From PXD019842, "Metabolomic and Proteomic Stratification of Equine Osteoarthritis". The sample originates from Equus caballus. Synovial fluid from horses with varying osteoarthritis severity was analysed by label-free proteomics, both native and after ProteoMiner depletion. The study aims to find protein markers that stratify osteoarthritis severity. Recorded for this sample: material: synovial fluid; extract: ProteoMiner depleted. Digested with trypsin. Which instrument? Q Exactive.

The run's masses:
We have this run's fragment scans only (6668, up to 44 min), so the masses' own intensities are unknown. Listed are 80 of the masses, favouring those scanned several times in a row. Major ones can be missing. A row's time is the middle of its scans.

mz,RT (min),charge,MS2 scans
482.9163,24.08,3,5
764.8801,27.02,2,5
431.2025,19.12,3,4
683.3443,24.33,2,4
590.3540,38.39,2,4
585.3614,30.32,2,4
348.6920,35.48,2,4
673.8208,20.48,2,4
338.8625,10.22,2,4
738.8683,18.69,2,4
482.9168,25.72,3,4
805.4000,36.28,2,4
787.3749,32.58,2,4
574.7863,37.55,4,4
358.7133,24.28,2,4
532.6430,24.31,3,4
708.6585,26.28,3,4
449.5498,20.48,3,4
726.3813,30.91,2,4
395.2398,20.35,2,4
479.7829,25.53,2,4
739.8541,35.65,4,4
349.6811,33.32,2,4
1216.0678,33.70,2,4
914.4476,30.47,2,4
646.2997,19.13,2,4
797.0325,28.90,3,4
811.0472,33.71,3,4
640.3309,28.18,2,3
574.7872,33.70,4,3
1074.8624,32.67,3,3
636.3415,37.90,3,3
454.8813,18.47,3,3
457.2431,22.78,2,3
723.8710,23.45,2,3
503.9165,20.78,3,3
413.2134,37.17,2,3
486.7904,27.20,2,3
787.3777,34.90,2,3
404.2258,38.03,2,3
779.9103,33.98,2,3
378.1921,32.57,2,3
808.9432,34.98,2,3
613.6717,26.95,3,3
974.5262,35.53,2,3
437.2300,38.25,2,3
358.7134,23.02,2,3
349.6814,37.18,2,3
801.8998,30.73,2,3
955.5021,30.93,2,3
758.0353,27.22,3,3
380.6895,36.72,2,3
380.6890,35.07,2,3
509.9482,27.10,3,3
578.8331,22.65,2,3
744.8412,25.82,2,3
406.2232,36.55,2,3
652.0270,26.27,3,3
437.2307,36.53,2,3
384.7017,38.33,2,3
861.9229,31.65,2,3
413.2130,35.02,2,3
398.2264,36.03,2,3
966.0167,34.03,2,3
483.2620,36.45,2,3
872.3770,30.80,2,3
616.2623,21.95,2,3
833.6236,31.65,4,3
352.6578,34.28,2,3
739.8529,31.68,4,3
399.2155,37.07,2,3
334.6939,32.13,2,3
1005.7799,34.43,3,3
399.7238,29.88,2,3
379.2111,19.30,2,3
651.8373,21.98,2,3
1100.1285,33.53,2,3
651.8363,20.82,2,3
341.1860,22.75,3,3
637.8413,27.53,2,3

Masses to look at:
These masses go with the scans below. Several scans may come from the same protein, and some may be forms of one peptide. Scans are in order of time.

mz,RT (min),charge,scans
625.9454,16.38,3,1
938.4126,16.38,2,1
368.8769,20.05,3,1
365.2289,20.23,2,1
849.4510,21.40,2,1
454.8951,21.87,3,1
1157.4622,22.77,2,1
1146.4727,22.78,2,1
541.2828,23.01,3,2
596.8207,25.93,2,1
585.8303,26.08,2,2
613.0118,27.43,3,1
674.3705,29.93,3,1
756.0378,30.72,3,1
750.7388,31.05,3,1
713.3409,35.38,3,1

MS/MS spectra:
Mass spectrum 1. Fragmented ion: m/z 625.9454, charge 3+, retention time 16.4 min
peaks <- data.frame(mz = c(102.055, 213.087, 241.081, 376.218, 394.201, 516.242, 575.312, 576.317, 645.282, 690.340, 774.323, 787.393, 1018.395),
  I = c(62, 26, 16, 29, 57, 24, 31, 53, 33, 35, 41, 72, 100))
Ion assignments:
376.218 y4
575.312 y6 +AQ
690.340 y7 +D
787.393 y8 +P
394.201 y8++
516.242 b4
645.282 b5 +E
774.323 b6 +E
1018.395 b8 +ED
213.087 int(PD)
102.055 imm(E)
Rank 1: RTEEEEEDAPDAQSAAK
P(correct): 0.99
Protein: Regulator of G protein signaling 10 (RGS10, A0A5F5PP32)

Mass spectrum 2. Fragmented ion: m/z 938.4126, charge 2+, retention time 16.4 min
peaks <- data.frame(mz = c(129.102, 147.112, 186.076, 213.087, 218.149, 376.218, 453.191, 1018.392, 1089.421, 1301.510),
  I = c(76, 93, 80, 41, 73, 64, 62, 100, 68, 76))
Ion assignments:
147.112 y1 +K
218.149 y2 +A
376.218 y4 +SA
1018.392 b8
1089.421 b9 +A
1301.510 b11 +PD
129.102 y1-H2O
213.087 int(PD)
Rank 1: RTEEEEEDAPDAQSAAK
P(correct): 0.90
Protein: Regulator of G protein signaling 10 (RGS10, A0A5F5PP32)

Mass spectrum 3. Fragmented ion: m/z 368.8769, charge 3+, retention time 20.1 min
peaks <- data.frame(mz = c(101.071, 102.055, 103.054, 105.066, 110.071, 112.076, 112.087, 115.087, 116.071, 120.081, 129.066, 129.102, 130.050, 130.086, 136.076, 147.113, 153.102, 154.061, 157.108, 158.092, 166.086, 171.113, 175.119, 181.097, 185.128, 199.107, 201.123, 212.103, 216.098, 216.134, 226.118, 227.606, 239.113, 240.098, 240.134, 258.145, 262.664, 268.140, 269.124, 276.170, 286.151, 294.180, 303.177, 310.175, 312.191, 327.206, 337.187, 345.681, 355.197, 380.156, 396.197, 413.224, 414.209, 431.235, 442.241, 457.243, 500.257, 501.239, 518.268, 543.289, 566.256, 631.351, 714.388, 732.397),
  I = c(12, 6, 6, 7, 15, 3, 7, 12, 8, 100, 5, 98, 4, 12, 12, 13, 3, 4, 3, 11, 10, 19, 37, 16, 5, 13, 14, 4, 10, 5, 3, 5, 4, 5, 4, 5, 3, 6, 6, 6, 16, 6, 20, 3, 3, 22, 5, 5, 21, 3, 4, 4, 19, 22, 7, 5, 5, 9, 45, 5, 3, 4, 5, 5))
Ion assignments:
175.119 y1 +R
303.177 y2 +Q
431.235 y3 +Q
518.268 y4 +S
631.351 y5 +L
732.397 y6 +T
276.170 b2 +FK
294.180 b5++ +PTL
157.108 y1-H2O
158.092 y1-NH3
286.151 y2-NH3
413.224 y3-H2O
414.209 y3-NH3
500.257 y4-H2O
501.239 y4-NH3
714.388 y6-H2O
457.243 b4-NH3
171.113 int(PT-CO)
181.097 int(PT-H2O)
199.107 int(PT)
201.123 int(LS)
216.098 int(SQ)
312.191 int(PTL)
101.071 imm(Q)
112.087 imm(R-NH3)
120.081 imm(F)
Rank 1: FKPTLSQQR
P(correct): 0.98
Protein: Inter-alpha-trypsin inhibitor heavy chain 4 (ITIH4, A0A3Q2H3F6)

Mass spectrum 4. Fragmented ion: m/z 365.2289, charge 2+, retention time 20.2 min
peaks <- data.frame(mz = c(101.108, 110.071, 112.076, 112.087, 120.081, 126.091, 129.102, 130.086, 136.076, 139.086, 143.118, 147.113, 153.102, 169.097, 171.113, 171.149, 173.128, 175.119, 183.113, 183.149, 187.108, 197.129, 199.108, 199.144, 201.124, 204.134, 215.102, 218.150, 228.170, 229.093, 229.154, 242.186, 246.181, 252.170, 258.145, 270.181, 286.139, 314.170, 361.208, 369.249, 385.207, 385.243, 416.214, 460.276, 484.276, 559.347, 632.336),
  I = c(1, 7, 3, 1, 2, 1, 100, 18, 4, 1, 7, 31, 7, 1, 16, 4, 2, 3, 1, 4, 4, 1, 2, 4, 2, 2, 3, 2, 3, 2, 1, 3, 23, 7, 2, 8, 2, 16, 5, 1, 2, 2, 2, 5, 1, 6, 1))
Ion assignments:
147.113 y1 +K
246.181 y2 +V
361.208 y3 +D
460.276 y4 +V
559.347 y5 +V
171.113 b2 +AV
270.181 b3 +V
369.249 b4 +V
484.276 b5 +D
129.102 y1-H2O
130.086 y1-NH3
228.170 y2-H2O
229.154 y2-NH3
153.102 b2-H2O
252.170 b3-H2O
143.118 a2
242.186 a3
171.149 int(VV-CO)
187.108 int(VD-CO)
199.144 int(VV)
215.102 int(VD)
314.170 int(VVD)
101.108 imm(K)
Rank 1: AVVVDVK
P(correct): 0.99
Protein: Zinc finger ZZ-type and EF-hand domain containing 1 (ZZEF1, A0A9L0T9Z2)

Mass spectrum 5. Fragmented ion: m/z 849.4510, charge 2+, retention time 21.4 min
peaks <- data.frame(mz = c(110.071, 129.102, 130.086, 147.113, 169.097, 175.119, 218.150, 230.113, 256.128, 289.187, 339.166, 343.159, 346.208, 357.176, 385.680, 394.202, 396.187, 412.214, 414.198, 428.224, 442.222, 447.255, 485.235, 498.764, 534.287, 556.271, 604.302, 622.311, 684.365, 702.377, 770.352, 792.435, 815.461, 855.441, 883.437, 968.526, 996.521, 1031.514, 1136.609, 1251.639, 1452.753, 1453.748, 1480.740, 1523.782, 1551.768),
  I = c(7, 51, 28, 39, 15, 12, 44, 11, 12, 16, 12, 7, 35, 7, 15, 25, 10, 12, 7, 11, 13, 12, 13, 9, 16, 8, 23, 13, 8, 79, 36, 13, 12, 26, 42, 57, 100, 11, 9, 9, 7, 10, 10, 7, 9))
Ion assignments:
147.113 y1 +K
218.150 y2 +A
289.187 y3 +A
346.208 y4 +G
447.255 y5 +T
534.287 y6 +S
702.377 y8 +PA
815.461 y9 +I
770.352 b8
883.437 b9 +I
442.222 b9++
996.521 b10 +I
498.764 b10++
1251.639 b13 +PAS
1480.740 b16 +TGA
129.102 y1-H2O
130.086 y1-NH3
684.365 y8-H2O
855.441 a9
968.526 a10
1452.753 a16
169.097 int(PA)
230.113 int(TGA)
256.128 int(PAS)
357.176 int(PAST)
414.198 int(PASTG)
485.235 int(PASTGA)
1453.748 a16 isotope
Rank 1: DGRGAAQNIIPASTGAAK
P(correct): 0.99
Protein: Glyceraldehyde-3-phosphate dehydrogenase (GAPDH, A0A9L0SCR2)

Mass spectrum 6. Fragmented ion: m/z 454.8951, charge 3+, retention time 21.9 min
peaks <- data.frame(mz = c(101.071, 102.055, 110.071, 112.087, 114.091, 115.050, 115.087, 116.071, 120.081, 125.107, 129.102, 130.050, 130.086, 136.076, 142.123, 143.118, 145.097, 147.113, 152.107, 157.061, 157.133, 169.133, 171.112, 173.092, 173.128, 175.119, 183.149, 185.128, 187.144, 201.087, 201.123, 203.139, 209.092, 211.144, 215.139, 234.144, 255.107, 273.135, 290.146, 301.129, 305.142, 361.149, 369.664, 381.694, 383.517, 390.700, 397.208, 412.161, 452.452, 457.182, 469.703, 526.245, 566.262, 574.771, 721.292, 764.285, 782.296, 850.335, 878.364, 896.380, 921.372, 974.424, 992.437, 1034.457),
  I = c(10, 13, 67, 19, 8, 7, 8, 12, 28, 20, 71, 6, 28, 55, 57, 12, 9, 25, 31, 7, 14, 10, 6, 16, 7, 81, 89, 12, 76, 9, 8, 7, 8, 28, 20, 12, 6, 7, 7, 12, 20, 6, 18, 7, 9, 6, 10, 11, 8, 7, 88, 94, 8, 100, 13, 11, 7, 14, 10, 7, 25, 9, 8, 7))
Ion assignments:
175.119 y1 +R
290.146 y2 +D
305.142 y4++ +M(+31.99)R
369.664 y5++ +E
469.703 y7++ +AE
526.245 y8++ +L
574.771 y9++ +P
383.517 y9+++
215.139 b2 +LT
721.292 y5-NH3
361.149 y5-NH3++
850.335 y6-NH3
921.372 y7-NH3
1034.457 y8-NH3
566.262 y9-NH3++
187.144 a2
157.133 int(LA-CO)
173.092 int(AE-CO)
183.149 int(PL-CO)
185.128 int(LA)
201.087 int(AE)
211.144 int(PL)
102.055 imm(E)
112.087 imm(R-NH3)
Rank 1: LTPLAEEM(+31.99)RDR
P(correct): 0.85
Protein: Apolipoprotein A-I (APOA1, A0A9L0RR06)

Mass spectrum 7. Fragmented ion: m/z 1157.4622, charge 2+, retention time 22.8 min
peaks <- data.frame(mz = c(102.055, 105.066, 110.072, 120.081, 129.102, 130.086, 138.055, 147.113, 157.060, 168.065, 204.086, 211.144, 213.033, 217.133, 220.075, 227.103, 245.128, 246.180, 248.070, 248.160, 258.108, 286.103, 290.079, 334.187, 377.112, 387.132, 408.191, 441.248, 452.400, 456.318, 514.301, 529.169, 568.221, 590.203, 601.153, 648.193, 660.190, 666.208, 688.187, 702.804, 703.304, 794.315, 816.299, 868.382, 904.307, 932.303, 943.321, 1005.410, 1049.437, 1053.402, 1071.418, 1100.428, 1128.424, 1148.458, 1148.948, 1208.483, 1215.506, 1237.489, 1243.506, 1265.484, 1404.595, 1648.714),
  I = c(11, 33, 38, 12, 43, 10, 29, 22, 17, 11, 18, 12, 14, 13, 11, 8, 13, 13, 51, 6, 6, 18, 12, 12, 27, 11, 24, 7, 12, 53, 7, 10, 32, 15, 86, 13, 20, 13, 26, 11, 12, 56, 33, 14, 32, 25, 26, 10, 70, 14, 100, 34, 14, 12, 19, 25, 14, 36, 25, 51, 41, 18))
Ion assignments:
147.113 y1 +K
248.160 y2 +T
408.191 y3 +C(+57.02)
568.221 y4 +C(+57.02)
816.299 y6 +PE(+21.98)
1071.418 y9 +PGT
1208.483 y10 +H
1404.595 y12 +PV
702.804 y12++
1648.714 y14 +PF
868.382 y15++ +S
248.070 b2 +SC(+57.02)
377.112 b3 +E
666.208 b6 +SDS
1243.506 b11
129.102 y1-H2O
130.086 y1-NH3
1053.402 y9-H2O
648.193 b6-H2O
220.075 a2
1215.506 a11
1148.458 parent-H2O++
1148.948 parent-NH3++
334.187 int(PVH)
441.248 int(PFPV)
102.055 imm(E)
110.072 imm(H)
120.081 imm(F)
703.304 y12++ isotope
Rank 1: SC(+57.02)ESDSPFPVHPGTPEC(+57.02)C(+57.02)TK plus a sodium ion in place of a proton (+21.982 Da), site not determined
P(correct): 0.90
Protein: Vitamin D-binding protein (GC, F6T0P6)

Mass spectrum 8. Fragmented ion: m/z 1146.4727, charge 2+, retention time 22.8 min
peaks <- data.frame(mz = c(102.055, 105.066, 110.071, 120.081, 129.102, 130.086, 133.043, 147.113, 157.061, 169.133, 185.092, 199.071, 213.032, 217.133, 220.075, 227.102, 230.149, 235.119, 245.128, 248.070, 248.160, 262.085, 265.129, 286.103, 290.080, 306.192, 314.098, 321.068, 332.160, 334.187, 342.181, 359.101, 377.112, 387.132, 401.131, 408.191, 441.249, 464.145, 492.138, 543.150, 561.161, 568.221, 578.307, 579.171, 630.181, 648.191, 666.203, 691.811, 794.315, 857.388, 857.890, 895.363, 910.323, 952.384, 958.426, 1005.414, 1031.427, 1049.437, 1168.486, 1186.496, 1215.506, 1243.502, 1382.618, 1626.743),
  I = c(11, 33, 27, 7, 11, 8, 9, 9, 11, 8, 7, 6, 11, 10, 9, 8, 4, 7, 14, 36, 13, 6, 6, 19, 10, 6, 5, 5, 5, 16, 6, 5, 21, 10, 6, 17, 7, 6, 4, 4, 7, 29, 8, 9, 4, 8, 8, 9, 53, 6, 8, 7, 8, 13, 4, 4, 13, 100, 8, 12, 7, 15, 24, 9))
Against scan 7, the neutral mass is about 21.98 Da lighter. Recurring here: that scan's b2, b3, b6, b11, y1, y2, y3 and y4. Moved by the same mass, divided by the ion's charge: scan 7's y6 to 794.315, y9 to 1049.437, y10 to 1186.496, y12 to 1382.618, y12++ to 691.811.
Ion assignments:
147.113 y1 +K
248.160 y2 +T
408.191 y3 +C(+57.02)
568.221 y4 +C(+57.02)
794.315 y6 +PE
895.363 y7 +T
952.384 y8 +G
1049.437 y9 +P
1186.496 y10 +H
1382.618 y12 +PV
691.811 y12++
1626.743 y14 +PF
857.388 y15++ +S
958.426 y17++ +SD
248.070 b2 +SC(+57.02)
377.112 b3 +E
464.145 b4 +S
579.171 b5 +D
666.203 b6 +S
910.323 b8 +PF
1243.502 b11 +PVH
129.102 y1-H2O
130.086 y1-NH3
230.149 y2-H2O
1031.427 y9-H2O
1168.486 y10-H2O
359.101 b3-H2O
561.161 b5-H2O
648.191 b6-H2O
220.075 a2
1215.506 a11
185.092 int(SP)
217.133 int(PF-CO)
227.102 int(PE)
235.119 int(HP)
245.128 int(PF)
262.085 int(C(+57.02)T)
290.080 int(C(+57.02)E)
321.068 int(C(+57.02)C(+57.02))
332.160 int(SPF)
334.187 int(PVH)
342.181 int(PFP)
387.132 int(PEC(+57.02))
441.249 int(PFPV)
492.138 int(C(+57.02)ESD)
578.307 int(PFPVH)
102.055 imm(E)
110.071 imm(H)
120.081 imm(F)
133.043 imm(C(cam))
857.890 y15++ isotope
Rank 1: SC(+57.02)ESDSPFPVHPGTPEC(+57.02)C(+57.02)TK
P(correct): 0.99
Protein: Vitamin D-binding protein (GC, F6T0P6)

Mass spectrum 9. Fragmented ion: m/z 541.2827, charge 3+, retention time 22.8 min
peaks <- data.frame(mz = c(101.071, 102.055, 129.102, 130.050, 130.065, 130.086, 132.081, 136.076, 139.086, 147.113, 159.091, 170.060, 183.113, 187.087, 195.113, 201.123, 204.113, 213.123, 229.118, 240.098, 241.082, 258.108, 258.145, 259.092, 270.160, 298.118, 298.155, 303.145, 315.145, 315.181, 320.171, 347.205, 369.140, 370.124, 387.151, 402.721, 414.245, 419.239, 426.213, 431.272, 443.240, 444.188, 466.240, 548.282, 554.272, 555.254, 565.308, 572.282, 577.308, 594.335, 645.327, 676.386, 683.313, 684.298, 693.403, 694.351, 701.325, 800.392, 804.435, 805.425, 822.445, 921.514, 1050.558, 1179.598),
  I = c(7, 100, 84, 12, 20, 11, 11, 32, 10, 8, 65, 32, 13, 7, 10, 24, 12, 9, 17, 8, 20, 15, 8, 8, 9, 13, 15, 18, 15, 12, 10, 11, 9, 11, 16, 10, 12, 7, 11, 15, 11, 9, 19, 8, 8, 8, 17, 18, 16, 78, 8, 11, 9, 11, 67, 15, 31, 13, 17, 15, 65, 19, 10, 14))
Ion assignments:
147.113 y1 +K
431.272 y3 +RQ
594.335 y4 +Y
693.403 y5 +V
347.205 y5++
822.445 y6 +E
921.514 y7 +V
1050.558 y8 +E
1179.598 y9 +E
315.181 b2 +KW
443.240 b3 +Q
572.282 b4 +E
701.325 b5 +E
800.392 b6 +V
129.102 y1-H2O
130.086 y1-NH3
258.145 y2-NH3
414.245 y3-NH3
577.308 y4-NH3
804.435 y6-H2O
805.425 y6-NH3
402.721 y6-H2O++
645.327 y10-H2O++
298.155 b2-NH3
426.213 b3-NH3
554.272 b4-H2O
555.254 b4-NH3
683.313 b5-H2O
684.298 b5-NH3
201.123 int(EV-CO)
229.118 int(EV)
240.098 int(QE-H2O)
241.082 int(EE-H2O)
258.108 int(QE)
259.092 int(EE)
315.145 int(WQ)
320.171 int(YR)
369.140 int(QEE-H2O)
387.151 int(QEE)
419.239 int(VYR)
444.188 int(WQE)
548.282 int(EVYR)
101.071 imm(Q)
102.055 imm(E)
136.076 imm(Y)
159.091 imm(W)
Rank 1: KWQEEVEVYRQK
P(correct): 0.99
Protein: Apolipoprotein A-I (APOA1, A0A9L0RR06)

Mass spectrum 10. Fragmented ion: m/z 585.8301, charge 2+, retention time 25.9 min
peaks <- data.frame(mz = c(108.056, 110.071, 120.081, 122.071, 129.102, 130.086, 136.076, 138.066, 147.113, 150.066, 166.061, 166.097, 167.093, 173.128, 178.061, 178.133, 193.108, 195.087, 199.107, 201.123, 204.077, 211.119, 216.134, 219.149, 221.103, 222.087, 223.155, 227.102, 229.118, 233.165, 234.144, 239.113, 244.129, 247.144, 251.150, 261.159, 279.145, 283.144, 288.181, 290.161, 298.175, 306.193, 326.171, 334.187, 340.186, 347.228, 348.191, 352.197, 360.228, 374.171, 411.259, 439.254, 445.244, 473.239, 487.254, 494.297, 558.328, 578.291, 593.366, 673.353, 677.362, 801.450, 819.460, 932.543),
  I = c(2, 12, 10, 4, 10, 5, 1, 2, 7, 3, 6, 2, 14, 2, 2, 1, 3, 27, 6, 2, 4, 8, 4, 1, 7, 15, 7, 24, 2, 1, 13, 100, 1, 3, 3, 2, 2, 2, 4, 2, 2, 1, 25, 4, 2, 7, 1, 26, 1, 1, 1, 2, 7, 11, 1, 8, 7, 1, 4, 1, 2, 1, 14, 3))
Ion assignments:
147.113 y1 +K
234.144 y2 +S
347.228 y3 +L
494.297 y4 +F
593.366 y5 +V
819.460 y7 +PE
932.543 y8 +I
239.113 b2 +TH
352.197 b3 +I
578.291 b5 +PE
677.362 b6 +V
129.102 y1-H2O
130.086 y1-NH3
216.134 y2-H2O
288.181 y5-H2O++
801.450 y7-H2O
221.103 b2-H2O
334.187 b3-H2O
211.119 a2
173.128 int(LS-CO)
199.107 int(PE-CO)
201.123 int(LS)
219.149 int(VF-CO)
223.155 int(HI-CO)
227.102 int(PE)
229.118 int(EV)
233.165 int(FL-CO)
247.144 int(VF)
251.150 int(HI)
261.159 int(FL)
326.171 int(PEV)
340.186 int(IPE)
348.191 int(FLS)
360.228 int(VFL)
439.254 int(IPEV)
473.239 int(PEVF)
673.353 int(PEVFLS)
110.071 imm(H)
120.081 imm(F)
Rank 1: THIPEVFLSK
P(correct): 0.99
Protein: Vitamin D-binding protein (GC, F6T0P6)

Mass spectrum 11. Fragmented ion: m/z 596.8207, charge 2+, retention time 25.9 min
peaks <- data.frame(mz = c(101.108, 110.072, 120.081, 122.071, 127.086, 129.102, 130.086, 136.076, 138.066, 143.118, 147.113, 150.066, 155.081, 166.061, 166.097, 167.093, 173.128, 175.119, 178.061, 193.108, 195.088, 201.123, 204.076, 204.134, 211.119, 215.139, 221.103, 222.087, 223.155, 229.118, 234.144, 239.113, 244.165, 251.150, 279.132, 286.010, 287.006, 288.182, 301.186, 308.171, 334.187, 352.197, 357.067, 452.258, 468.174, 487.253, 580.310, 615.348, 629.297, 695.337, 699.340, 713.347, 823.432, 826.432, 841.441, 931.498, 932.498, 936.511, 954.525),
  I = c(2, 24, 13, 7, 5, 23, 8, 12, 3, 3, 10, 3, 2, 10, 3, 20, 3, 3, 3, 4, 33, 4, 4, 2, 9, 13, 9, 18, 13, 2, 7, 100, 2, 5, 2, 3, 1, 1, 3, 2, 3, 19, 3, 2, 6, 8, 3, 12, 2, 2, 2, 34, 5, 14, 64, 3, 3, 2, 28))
Ion assignments: none made
Rank 1: unassigned

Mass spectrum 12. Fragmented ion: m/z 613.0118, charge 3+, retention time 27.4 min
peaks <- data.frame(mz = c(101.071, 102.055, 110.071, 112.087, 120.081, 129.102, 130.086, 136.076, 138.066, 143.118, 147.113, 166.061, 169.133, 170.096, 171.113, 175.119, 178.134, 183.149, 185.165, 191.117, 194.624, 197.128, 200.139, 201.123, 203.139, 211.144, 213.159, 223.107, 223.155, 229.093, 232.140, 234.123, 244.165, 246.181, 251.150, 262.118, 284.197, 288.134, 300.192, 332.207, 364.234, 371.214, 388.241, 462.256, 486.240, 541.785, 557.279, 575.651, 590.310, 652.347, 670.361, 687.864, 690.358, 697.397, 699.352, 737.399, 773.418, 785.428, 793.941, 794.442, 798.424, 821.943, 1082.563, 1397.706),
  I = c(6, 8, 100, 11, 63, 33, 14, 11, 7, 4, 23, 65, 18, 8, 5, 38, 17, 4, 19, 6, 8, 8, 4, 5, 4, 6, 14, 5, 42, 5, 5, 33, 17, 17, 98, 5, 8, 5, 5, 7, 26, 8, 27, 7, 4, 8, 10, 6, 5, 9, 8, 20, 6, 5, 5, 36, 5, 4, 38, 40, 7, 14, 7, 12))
Ion assignments:
175.119 y1 +R
388.241 y3 +GR
194.624 y3++
652.347 y11++
687.864 y12++ +A
737.399 y13++ +V
793.941 y14++ +L
251.150 b2 +IH
364.234 b3 +L
371.214 y3-NH3
486.240 y4-NH3
557.279 y5-NH3
670.361 y6-NH3
798.424 y7-NH3
785.428 y14-NH3++
223.155 a2
143.118 int(VA-CO)
171.113 int(VA)
185.165 int(LV-CO)
213.159 int(LV)
229.093 int(NN)
234.123 int(FN-CO)
262.118 int(FN)
284.197 int(LVA)
101.071 imm(Q)
110.071 imm(H)
112.087 imm(R-NH3)
120.081 imm(F)
794.442 y14++ isotope
Rank 1: IHLVAFNNLQLADGRR
P(correct): 0.90
Protein: Thrombospondin-4 (THBS4, F7E0P3)

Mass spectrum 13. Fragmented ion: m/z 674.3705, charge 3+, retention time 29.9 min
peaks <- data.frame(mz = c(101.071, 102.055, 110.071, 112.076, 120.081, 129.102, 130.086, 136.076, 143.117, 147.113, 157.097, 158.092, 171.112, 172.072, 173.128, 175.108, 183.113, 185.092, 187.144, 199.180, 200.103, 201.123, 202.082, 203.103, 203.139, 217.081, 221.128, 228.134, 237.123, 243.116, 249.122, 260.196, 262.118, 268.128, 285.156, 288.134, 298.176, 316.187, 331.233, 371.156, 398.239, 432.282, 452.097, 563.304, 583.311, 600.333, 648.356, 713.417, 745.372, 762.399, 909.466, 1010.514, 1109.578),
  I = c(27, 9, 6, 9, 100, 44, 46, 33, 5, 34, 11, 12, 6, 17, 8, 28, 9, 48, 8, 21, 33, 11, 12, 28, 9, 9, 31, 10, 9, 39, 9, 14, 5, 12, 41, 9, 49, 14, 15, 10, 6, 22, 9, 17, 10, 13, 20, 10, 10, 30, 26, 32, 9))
Ion assignments:
147.113 y1 +K
260.196 y2 +I
331.233 y3 +A
432.282 y4 +T
648.356 y6 +SE
762.399 y7 +N
909.466 y8 +F
1010.514 y9 +T
1109.578 y10 +V
203.103 b2 +TT
316.187 b3 +L
600.333 b6 +ING
713.417 b7 +I
129.102 y1-H2O
130.086 y1-NH3
745.372 y7-NH3
185.092 b2-H2O
298.176 b3-H2O
583.311 b6-NH3
175.108 a2
143.117 int(GI-CO)
171.112 int(GI)
172.072 int(NG)
173.128 int(VT-CO)
183.113 int(VT-H2O)
200.103 int(AQ)
201.123 int(VT)
202.082 int(NS)
217.081 int(SE)
221.128 int(TF-CO)
228.134 int(IN)
249.122 int(TF)
262.118 int(FN)
285.156 int(ING)
398.239 int(LING)
101.071 imm(Q)
102.055 imm(E)
120.081 imm(F)
Rank 1: TTLINGIAQVTFNSETAIK
P(correct): 0.99
Protein: Complement C5 (C5, A0A9L0RMF3)

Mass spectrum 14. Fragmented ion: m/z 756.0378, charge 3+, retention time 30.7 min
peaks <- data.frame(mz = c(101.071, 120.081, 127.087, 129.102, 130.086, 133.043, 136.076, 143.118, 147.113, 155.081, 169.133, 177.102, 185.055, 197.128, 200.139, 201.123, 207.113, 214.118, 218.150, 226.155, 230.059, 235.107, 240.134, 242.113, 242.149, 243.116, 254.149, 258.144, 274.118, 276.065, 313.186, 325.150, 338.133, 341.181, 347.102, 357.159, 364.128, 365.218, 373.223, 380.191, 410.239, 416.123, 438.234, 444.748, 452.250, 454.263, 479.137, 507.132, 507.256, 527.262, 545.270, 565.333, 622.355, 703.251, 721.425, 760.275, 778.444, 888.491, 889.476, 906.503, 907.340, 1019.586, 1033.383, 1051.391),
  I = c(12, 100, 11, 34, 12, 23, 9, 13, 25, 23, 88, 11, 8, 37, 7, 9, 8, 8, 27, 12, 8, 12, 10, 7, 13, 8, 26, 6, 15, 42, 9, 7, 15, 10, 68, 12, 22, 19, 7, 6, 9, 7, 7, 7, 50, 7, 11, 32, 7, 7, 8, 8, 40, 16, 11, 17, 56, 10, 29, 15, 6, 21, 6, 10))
Ion assignments:
147.113 y1 +K
218.150 y2 +A
365.218 y3 +F
452.250 y4 +S
565.333 y5 +I
622.355 y6 +G
721.425 y7 +V
778.444 y8 +G
906.503 y9 +Q
1019.586 y10 +L
276.065 b2 +C(+57.02)D
347.102 b3 +A
507.132 b4 +C(+57.02)
703.251 b6 +PV
760.275 b7 +G
907.340 b8 +F
1051.391 b10 +SG
129.102 y1-H2O
130.086 y1-NH3
200.139 y2-H2O
201.123 y2-NH3
888.491 y9-H2O
889.476 y9-NH3
444.748 y9-H2O++
1033.383 b10-H2O
133.043 a1
479.137 a4
127.087 int(GP-CO)
155.081 int(GP)
169.133 int(PV-CO)
197.128 int(PV)
207.113 int(FS-CO)
214.118 int(GVG)
235.107 int(FS)
240.134 int(GIS-H2O)
242.113 int(SGP)
242.149 int(LQ)
254.149 int(PVG)
258.144 int(GIS)
341.181 int(SGPV)
357.159 int(C(+57.02)PV)
545.270 int(PVGFSG)
101.071 imm(Q)
120.081 imm(F)
Rank 1: C(+57.02)DAC(+57.02)PVGFSGPVLQGVGISFAK
P(correct): 0.99
Protein: Thrombospondin-4 (THBS4, F7E0P3)

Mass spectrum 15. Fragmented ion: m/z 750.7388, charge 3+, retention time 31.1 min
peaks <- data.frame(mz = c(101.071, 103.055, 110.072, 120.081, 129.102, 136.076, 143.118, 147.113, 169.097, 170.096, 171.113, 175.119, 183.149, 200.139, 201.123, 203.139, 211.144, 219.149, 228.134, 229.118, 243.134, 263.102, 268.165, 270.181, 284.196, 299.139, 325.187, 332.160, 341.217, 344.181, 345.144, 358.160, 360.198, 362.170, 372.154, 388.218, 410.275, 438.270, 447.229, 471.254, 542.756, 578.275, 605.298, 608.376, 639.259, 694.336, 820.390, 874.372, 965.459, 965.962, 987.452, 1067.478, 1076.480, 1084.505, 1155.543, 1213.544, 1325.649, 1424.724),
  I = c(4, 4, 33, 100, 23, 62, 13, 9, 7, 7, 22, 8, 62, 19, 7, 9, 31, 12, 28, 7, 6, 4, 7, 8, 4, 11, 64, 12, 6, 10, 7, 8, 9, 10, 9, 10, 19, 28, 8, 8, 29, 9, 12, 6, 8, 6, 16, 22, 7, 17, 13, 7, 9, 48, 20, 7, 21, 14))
Ion assignments:
147.113 y1 +K
388.218 y4 +PSG
171.113 b1 +(+57.02)-L
228.134 b2 +G
341.217 b3 +L
438.270 b4 +P
129.102 y1-H2O
143.118 a1
200.139 a2
410.275 a4
Rank 1: (+57.02)-LGLPINIVGLAPLC(+57.02)ENMPSGK
P(correct): 0.40
Protein: Cytosol aminopeptidase (LAP3, A0A3Q2HRL1), if the peptide is right

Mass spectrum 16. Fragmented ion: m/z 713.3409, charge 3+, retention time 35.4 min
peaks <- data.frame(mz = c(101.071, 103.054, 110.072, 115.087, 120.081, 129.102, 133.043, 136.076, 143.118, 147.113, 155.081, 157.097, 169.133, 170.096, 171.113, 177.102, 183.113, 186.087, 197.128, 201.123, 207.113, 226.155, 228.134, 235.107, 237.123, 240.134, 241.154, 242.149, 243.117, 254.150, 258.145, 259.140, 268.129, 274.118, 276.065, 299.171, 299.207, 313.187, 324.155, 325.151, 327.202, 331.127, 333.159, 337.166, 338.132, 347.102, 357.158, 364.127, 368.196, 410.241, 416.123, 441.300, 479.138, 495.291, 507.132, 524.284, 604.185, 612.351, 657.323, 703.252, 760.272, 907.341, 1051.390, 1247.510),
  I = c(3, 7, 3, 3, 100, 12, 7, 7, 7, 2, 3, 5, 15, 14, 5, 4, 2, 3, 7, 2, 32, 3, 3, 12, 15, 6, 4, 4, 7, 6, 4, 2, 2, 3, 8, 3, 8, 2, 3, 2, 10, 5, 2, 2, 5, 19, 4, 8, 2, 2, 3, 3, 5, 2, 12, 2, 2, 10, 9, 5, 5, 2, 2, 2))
Compared with scan 14, this peptide measures about 128.09 Da lighter. Recurring here: that scan's b2, b3, b4, b6, b7, b8 and b10. Moved by the same mass: that scan's y3 to 237.123 (y2 here), y4 to 324.155 (y3 here).
Ion assignments:
237.123 y2 +FA
324.155 y3 +S
276.065 b2 +C(+57.02)D
347.102 b3 +A
507.132 b4 +C(+57.02)
604.185 b5 +P
703.252 b6 +V
760.272 b7 +G
907.341 b8 +F
1051.390 b10 +SG
1247.510 b12 +PV
133.043 a1
479.138 a4
240.134 int(GIS-H2O)
254.150 int(PVG)
258.145 int(GIS)
299.171 int(LQG)
327.202 int(GVGI)
357.158 int(C(+57.02)PV)
495.291 int(PVLQG)
101.071 imm(Q)
120.081 imm(F)
Rank 1: C(+57.02)DAC(+57.02)PVGFSGPVLQGVGISFA
P(correct): 0.99
Protein: Thrombospondin-4 (THBS4, F7E0P3)

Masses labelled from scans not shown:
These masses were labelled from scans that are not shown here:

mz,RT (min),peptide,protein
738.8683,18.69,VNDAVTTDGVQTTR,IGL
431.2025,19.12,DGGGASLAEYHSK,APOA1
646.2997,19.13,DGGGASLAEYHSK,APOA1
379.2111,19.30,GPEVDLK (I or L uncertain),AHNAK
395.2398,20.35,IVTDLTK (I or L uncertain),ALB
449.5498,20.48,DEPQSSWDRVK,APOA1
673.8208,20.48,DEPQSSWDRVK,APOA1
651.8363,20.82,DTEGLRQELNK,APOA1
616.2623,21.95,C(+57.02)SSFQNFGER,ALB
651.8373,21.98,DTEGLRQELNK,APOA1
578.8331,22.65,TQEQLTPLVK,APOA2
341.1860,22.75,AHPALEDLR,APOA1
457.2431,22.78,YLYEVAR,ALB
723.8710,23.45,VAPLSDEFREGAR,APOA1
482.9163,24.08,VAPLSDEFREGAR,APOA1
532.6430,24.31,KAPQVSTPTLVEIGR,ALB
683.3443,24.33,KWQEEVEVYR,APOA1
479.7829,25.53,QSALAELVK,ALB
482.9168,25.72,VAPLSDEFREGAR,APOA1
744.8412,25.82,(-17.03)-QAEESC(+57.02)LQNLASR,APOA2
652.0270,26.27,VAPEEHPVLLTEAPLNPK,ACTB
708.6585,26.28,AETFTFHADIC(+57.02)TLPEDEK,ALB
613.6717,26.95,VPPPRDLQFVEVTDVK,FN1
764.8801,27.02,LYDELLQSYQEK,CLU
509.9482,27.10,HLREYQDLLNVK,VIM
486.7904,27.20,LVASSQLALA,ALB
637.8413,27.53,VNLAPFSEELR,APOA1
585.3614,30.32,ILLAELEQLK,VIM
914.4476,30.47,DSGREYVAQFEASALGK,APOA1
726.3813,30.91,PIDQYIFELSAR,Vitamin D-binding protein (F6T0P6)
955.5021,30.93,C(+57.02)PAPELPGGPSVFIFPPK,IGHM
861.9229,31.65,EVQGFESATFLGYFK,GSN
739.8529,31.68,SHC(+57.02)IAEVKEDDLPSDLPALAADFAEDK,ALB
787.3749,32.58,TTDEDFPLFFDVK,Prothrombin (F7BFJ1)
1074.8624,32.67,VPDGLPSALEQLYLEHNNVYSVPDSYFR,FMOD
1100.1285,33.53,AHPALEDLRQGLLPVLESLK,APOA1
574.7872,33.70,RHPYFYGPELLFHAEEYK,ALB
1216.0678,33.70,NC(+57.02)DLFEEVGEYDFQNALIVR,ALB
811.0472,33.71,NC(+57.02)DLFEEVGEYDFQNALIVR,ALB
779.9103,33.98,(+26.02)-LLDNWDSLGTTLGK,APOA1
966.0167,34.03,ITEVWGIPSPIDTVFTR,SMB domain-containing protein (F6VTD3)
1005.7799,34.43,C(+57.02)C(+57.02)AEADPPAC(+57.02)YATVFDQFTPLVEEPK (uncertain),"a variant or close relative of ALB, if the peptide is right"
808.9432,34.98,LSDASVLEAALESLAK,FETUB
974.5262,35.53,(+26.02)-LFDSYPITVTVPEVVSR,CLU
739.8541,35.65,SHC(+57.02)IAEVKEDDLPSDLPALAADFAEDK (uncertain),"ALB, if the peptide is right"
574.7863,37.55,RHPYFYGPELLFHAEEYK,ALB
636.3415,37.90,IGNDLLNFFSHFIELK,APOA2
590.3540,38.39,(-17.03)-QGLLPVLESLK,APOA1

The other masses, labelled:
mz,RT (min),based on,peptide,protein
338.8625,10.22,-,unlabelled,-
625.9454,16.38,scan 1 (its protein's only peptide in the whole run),RTEEEEEDAPDAQSAAK,RGS10 (rests on one peptide)
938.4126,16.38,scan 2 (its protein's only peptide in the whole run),RTEEEEEDAPDAQSAAK,RGS10 (rests on one peptide)
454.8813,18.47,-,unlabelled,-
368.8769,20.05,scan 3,FKPTLSQQR,ITIH4
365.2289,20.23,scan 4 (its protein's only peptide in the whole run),AVVVDVK,ZZEF1 (rests on one peptide)
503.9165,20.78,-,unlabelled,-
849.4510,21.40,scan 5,DGRGAAQNIIPASTGAAK,GAPDH
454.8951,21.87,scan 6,LTPLAEEM(+31.99)RDR,APOA1
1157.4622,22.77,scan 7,SC(+57.02)ESDSPFPVHPGTPEC(+57.02)C(+57.02)TK + a sodium ion in place of a proton (+21.982 Da) (site open),Vitamin D-binding protein (F6T0P6)
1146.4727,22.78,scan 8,SC(+57.02)ESDSPFPVHPGTPEC(+57.02)C(+57.02)TK,Vitamin D-binding protein (F6T0P6)
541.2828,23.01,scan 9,KWQEEVEVYRQK,APOA1
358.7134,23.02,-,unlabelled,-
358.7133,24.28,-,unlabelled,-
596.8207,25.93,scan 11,unlabelled,-
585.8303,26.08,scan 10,THIPEVFLSK,Vitamin D-binding protein (F6T0P6)
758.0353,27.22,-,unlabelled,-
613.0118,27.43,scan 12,IHLVAFNNLQLADGRR,THBS4
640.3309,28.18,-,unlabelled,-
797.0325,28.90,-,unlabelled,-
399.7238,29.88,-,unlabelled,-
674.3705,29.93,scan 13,TTLINGIAQVTFNSETAIK,Complement C5 (A0A9L0RMF3)
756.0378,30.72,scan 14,C(+57.02)DAC(+57.02)PVGFSGPVLQGVGISFAK,THBS4
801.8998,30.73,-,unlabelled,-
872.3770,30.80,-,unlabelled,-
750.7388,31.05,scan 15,(+57.02)-LGLPINIVGLAPLC(+57.02)ENMPSGK (only a guess),"LAP3, if the peptide is right"
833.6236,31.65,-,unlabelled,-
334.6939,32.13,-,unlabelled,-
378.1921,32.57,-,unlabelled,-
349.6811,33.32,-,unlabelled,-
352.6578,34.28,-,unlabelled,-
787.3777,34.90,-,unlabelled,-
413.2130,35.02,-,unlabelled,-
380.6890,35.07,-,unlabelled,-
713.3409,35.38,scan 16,C(+57.02)DAC(+57.02)PVGFSGPVLQGVGISFA,THBS4
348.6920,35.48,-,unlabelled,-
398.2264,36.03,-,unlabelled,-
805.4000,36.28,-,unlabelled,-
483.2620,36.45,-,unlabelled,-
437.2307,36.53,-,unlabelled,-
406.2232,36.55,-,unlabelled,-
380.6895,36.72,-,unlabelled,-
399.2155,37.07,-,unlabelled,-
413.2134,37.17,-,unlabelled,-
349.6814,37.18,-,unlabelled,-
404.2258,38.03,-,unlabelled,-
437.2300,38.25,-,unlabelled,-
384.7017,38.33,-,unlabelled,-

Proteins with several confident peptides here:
- Scans 6 and 9: 2 peptides of Apolipoprotein A-I (APOA1, A0A9L0RR06). These scans cover residues 130-141 and 149-159 of its 251 residues.
- Scans 7, 8 and 10: 2 peptides of Vitamin D-binding protein (GC, F6T0P6). These scans cover residues 109-128 and 368-377 of its 488 residues.
- Scans 12, 14 and 16: 3 peptides of Thrombospondin-4 (THBS4, F7E0P3). These scans cover residues 109-124 and 350-371 of its 961 residues.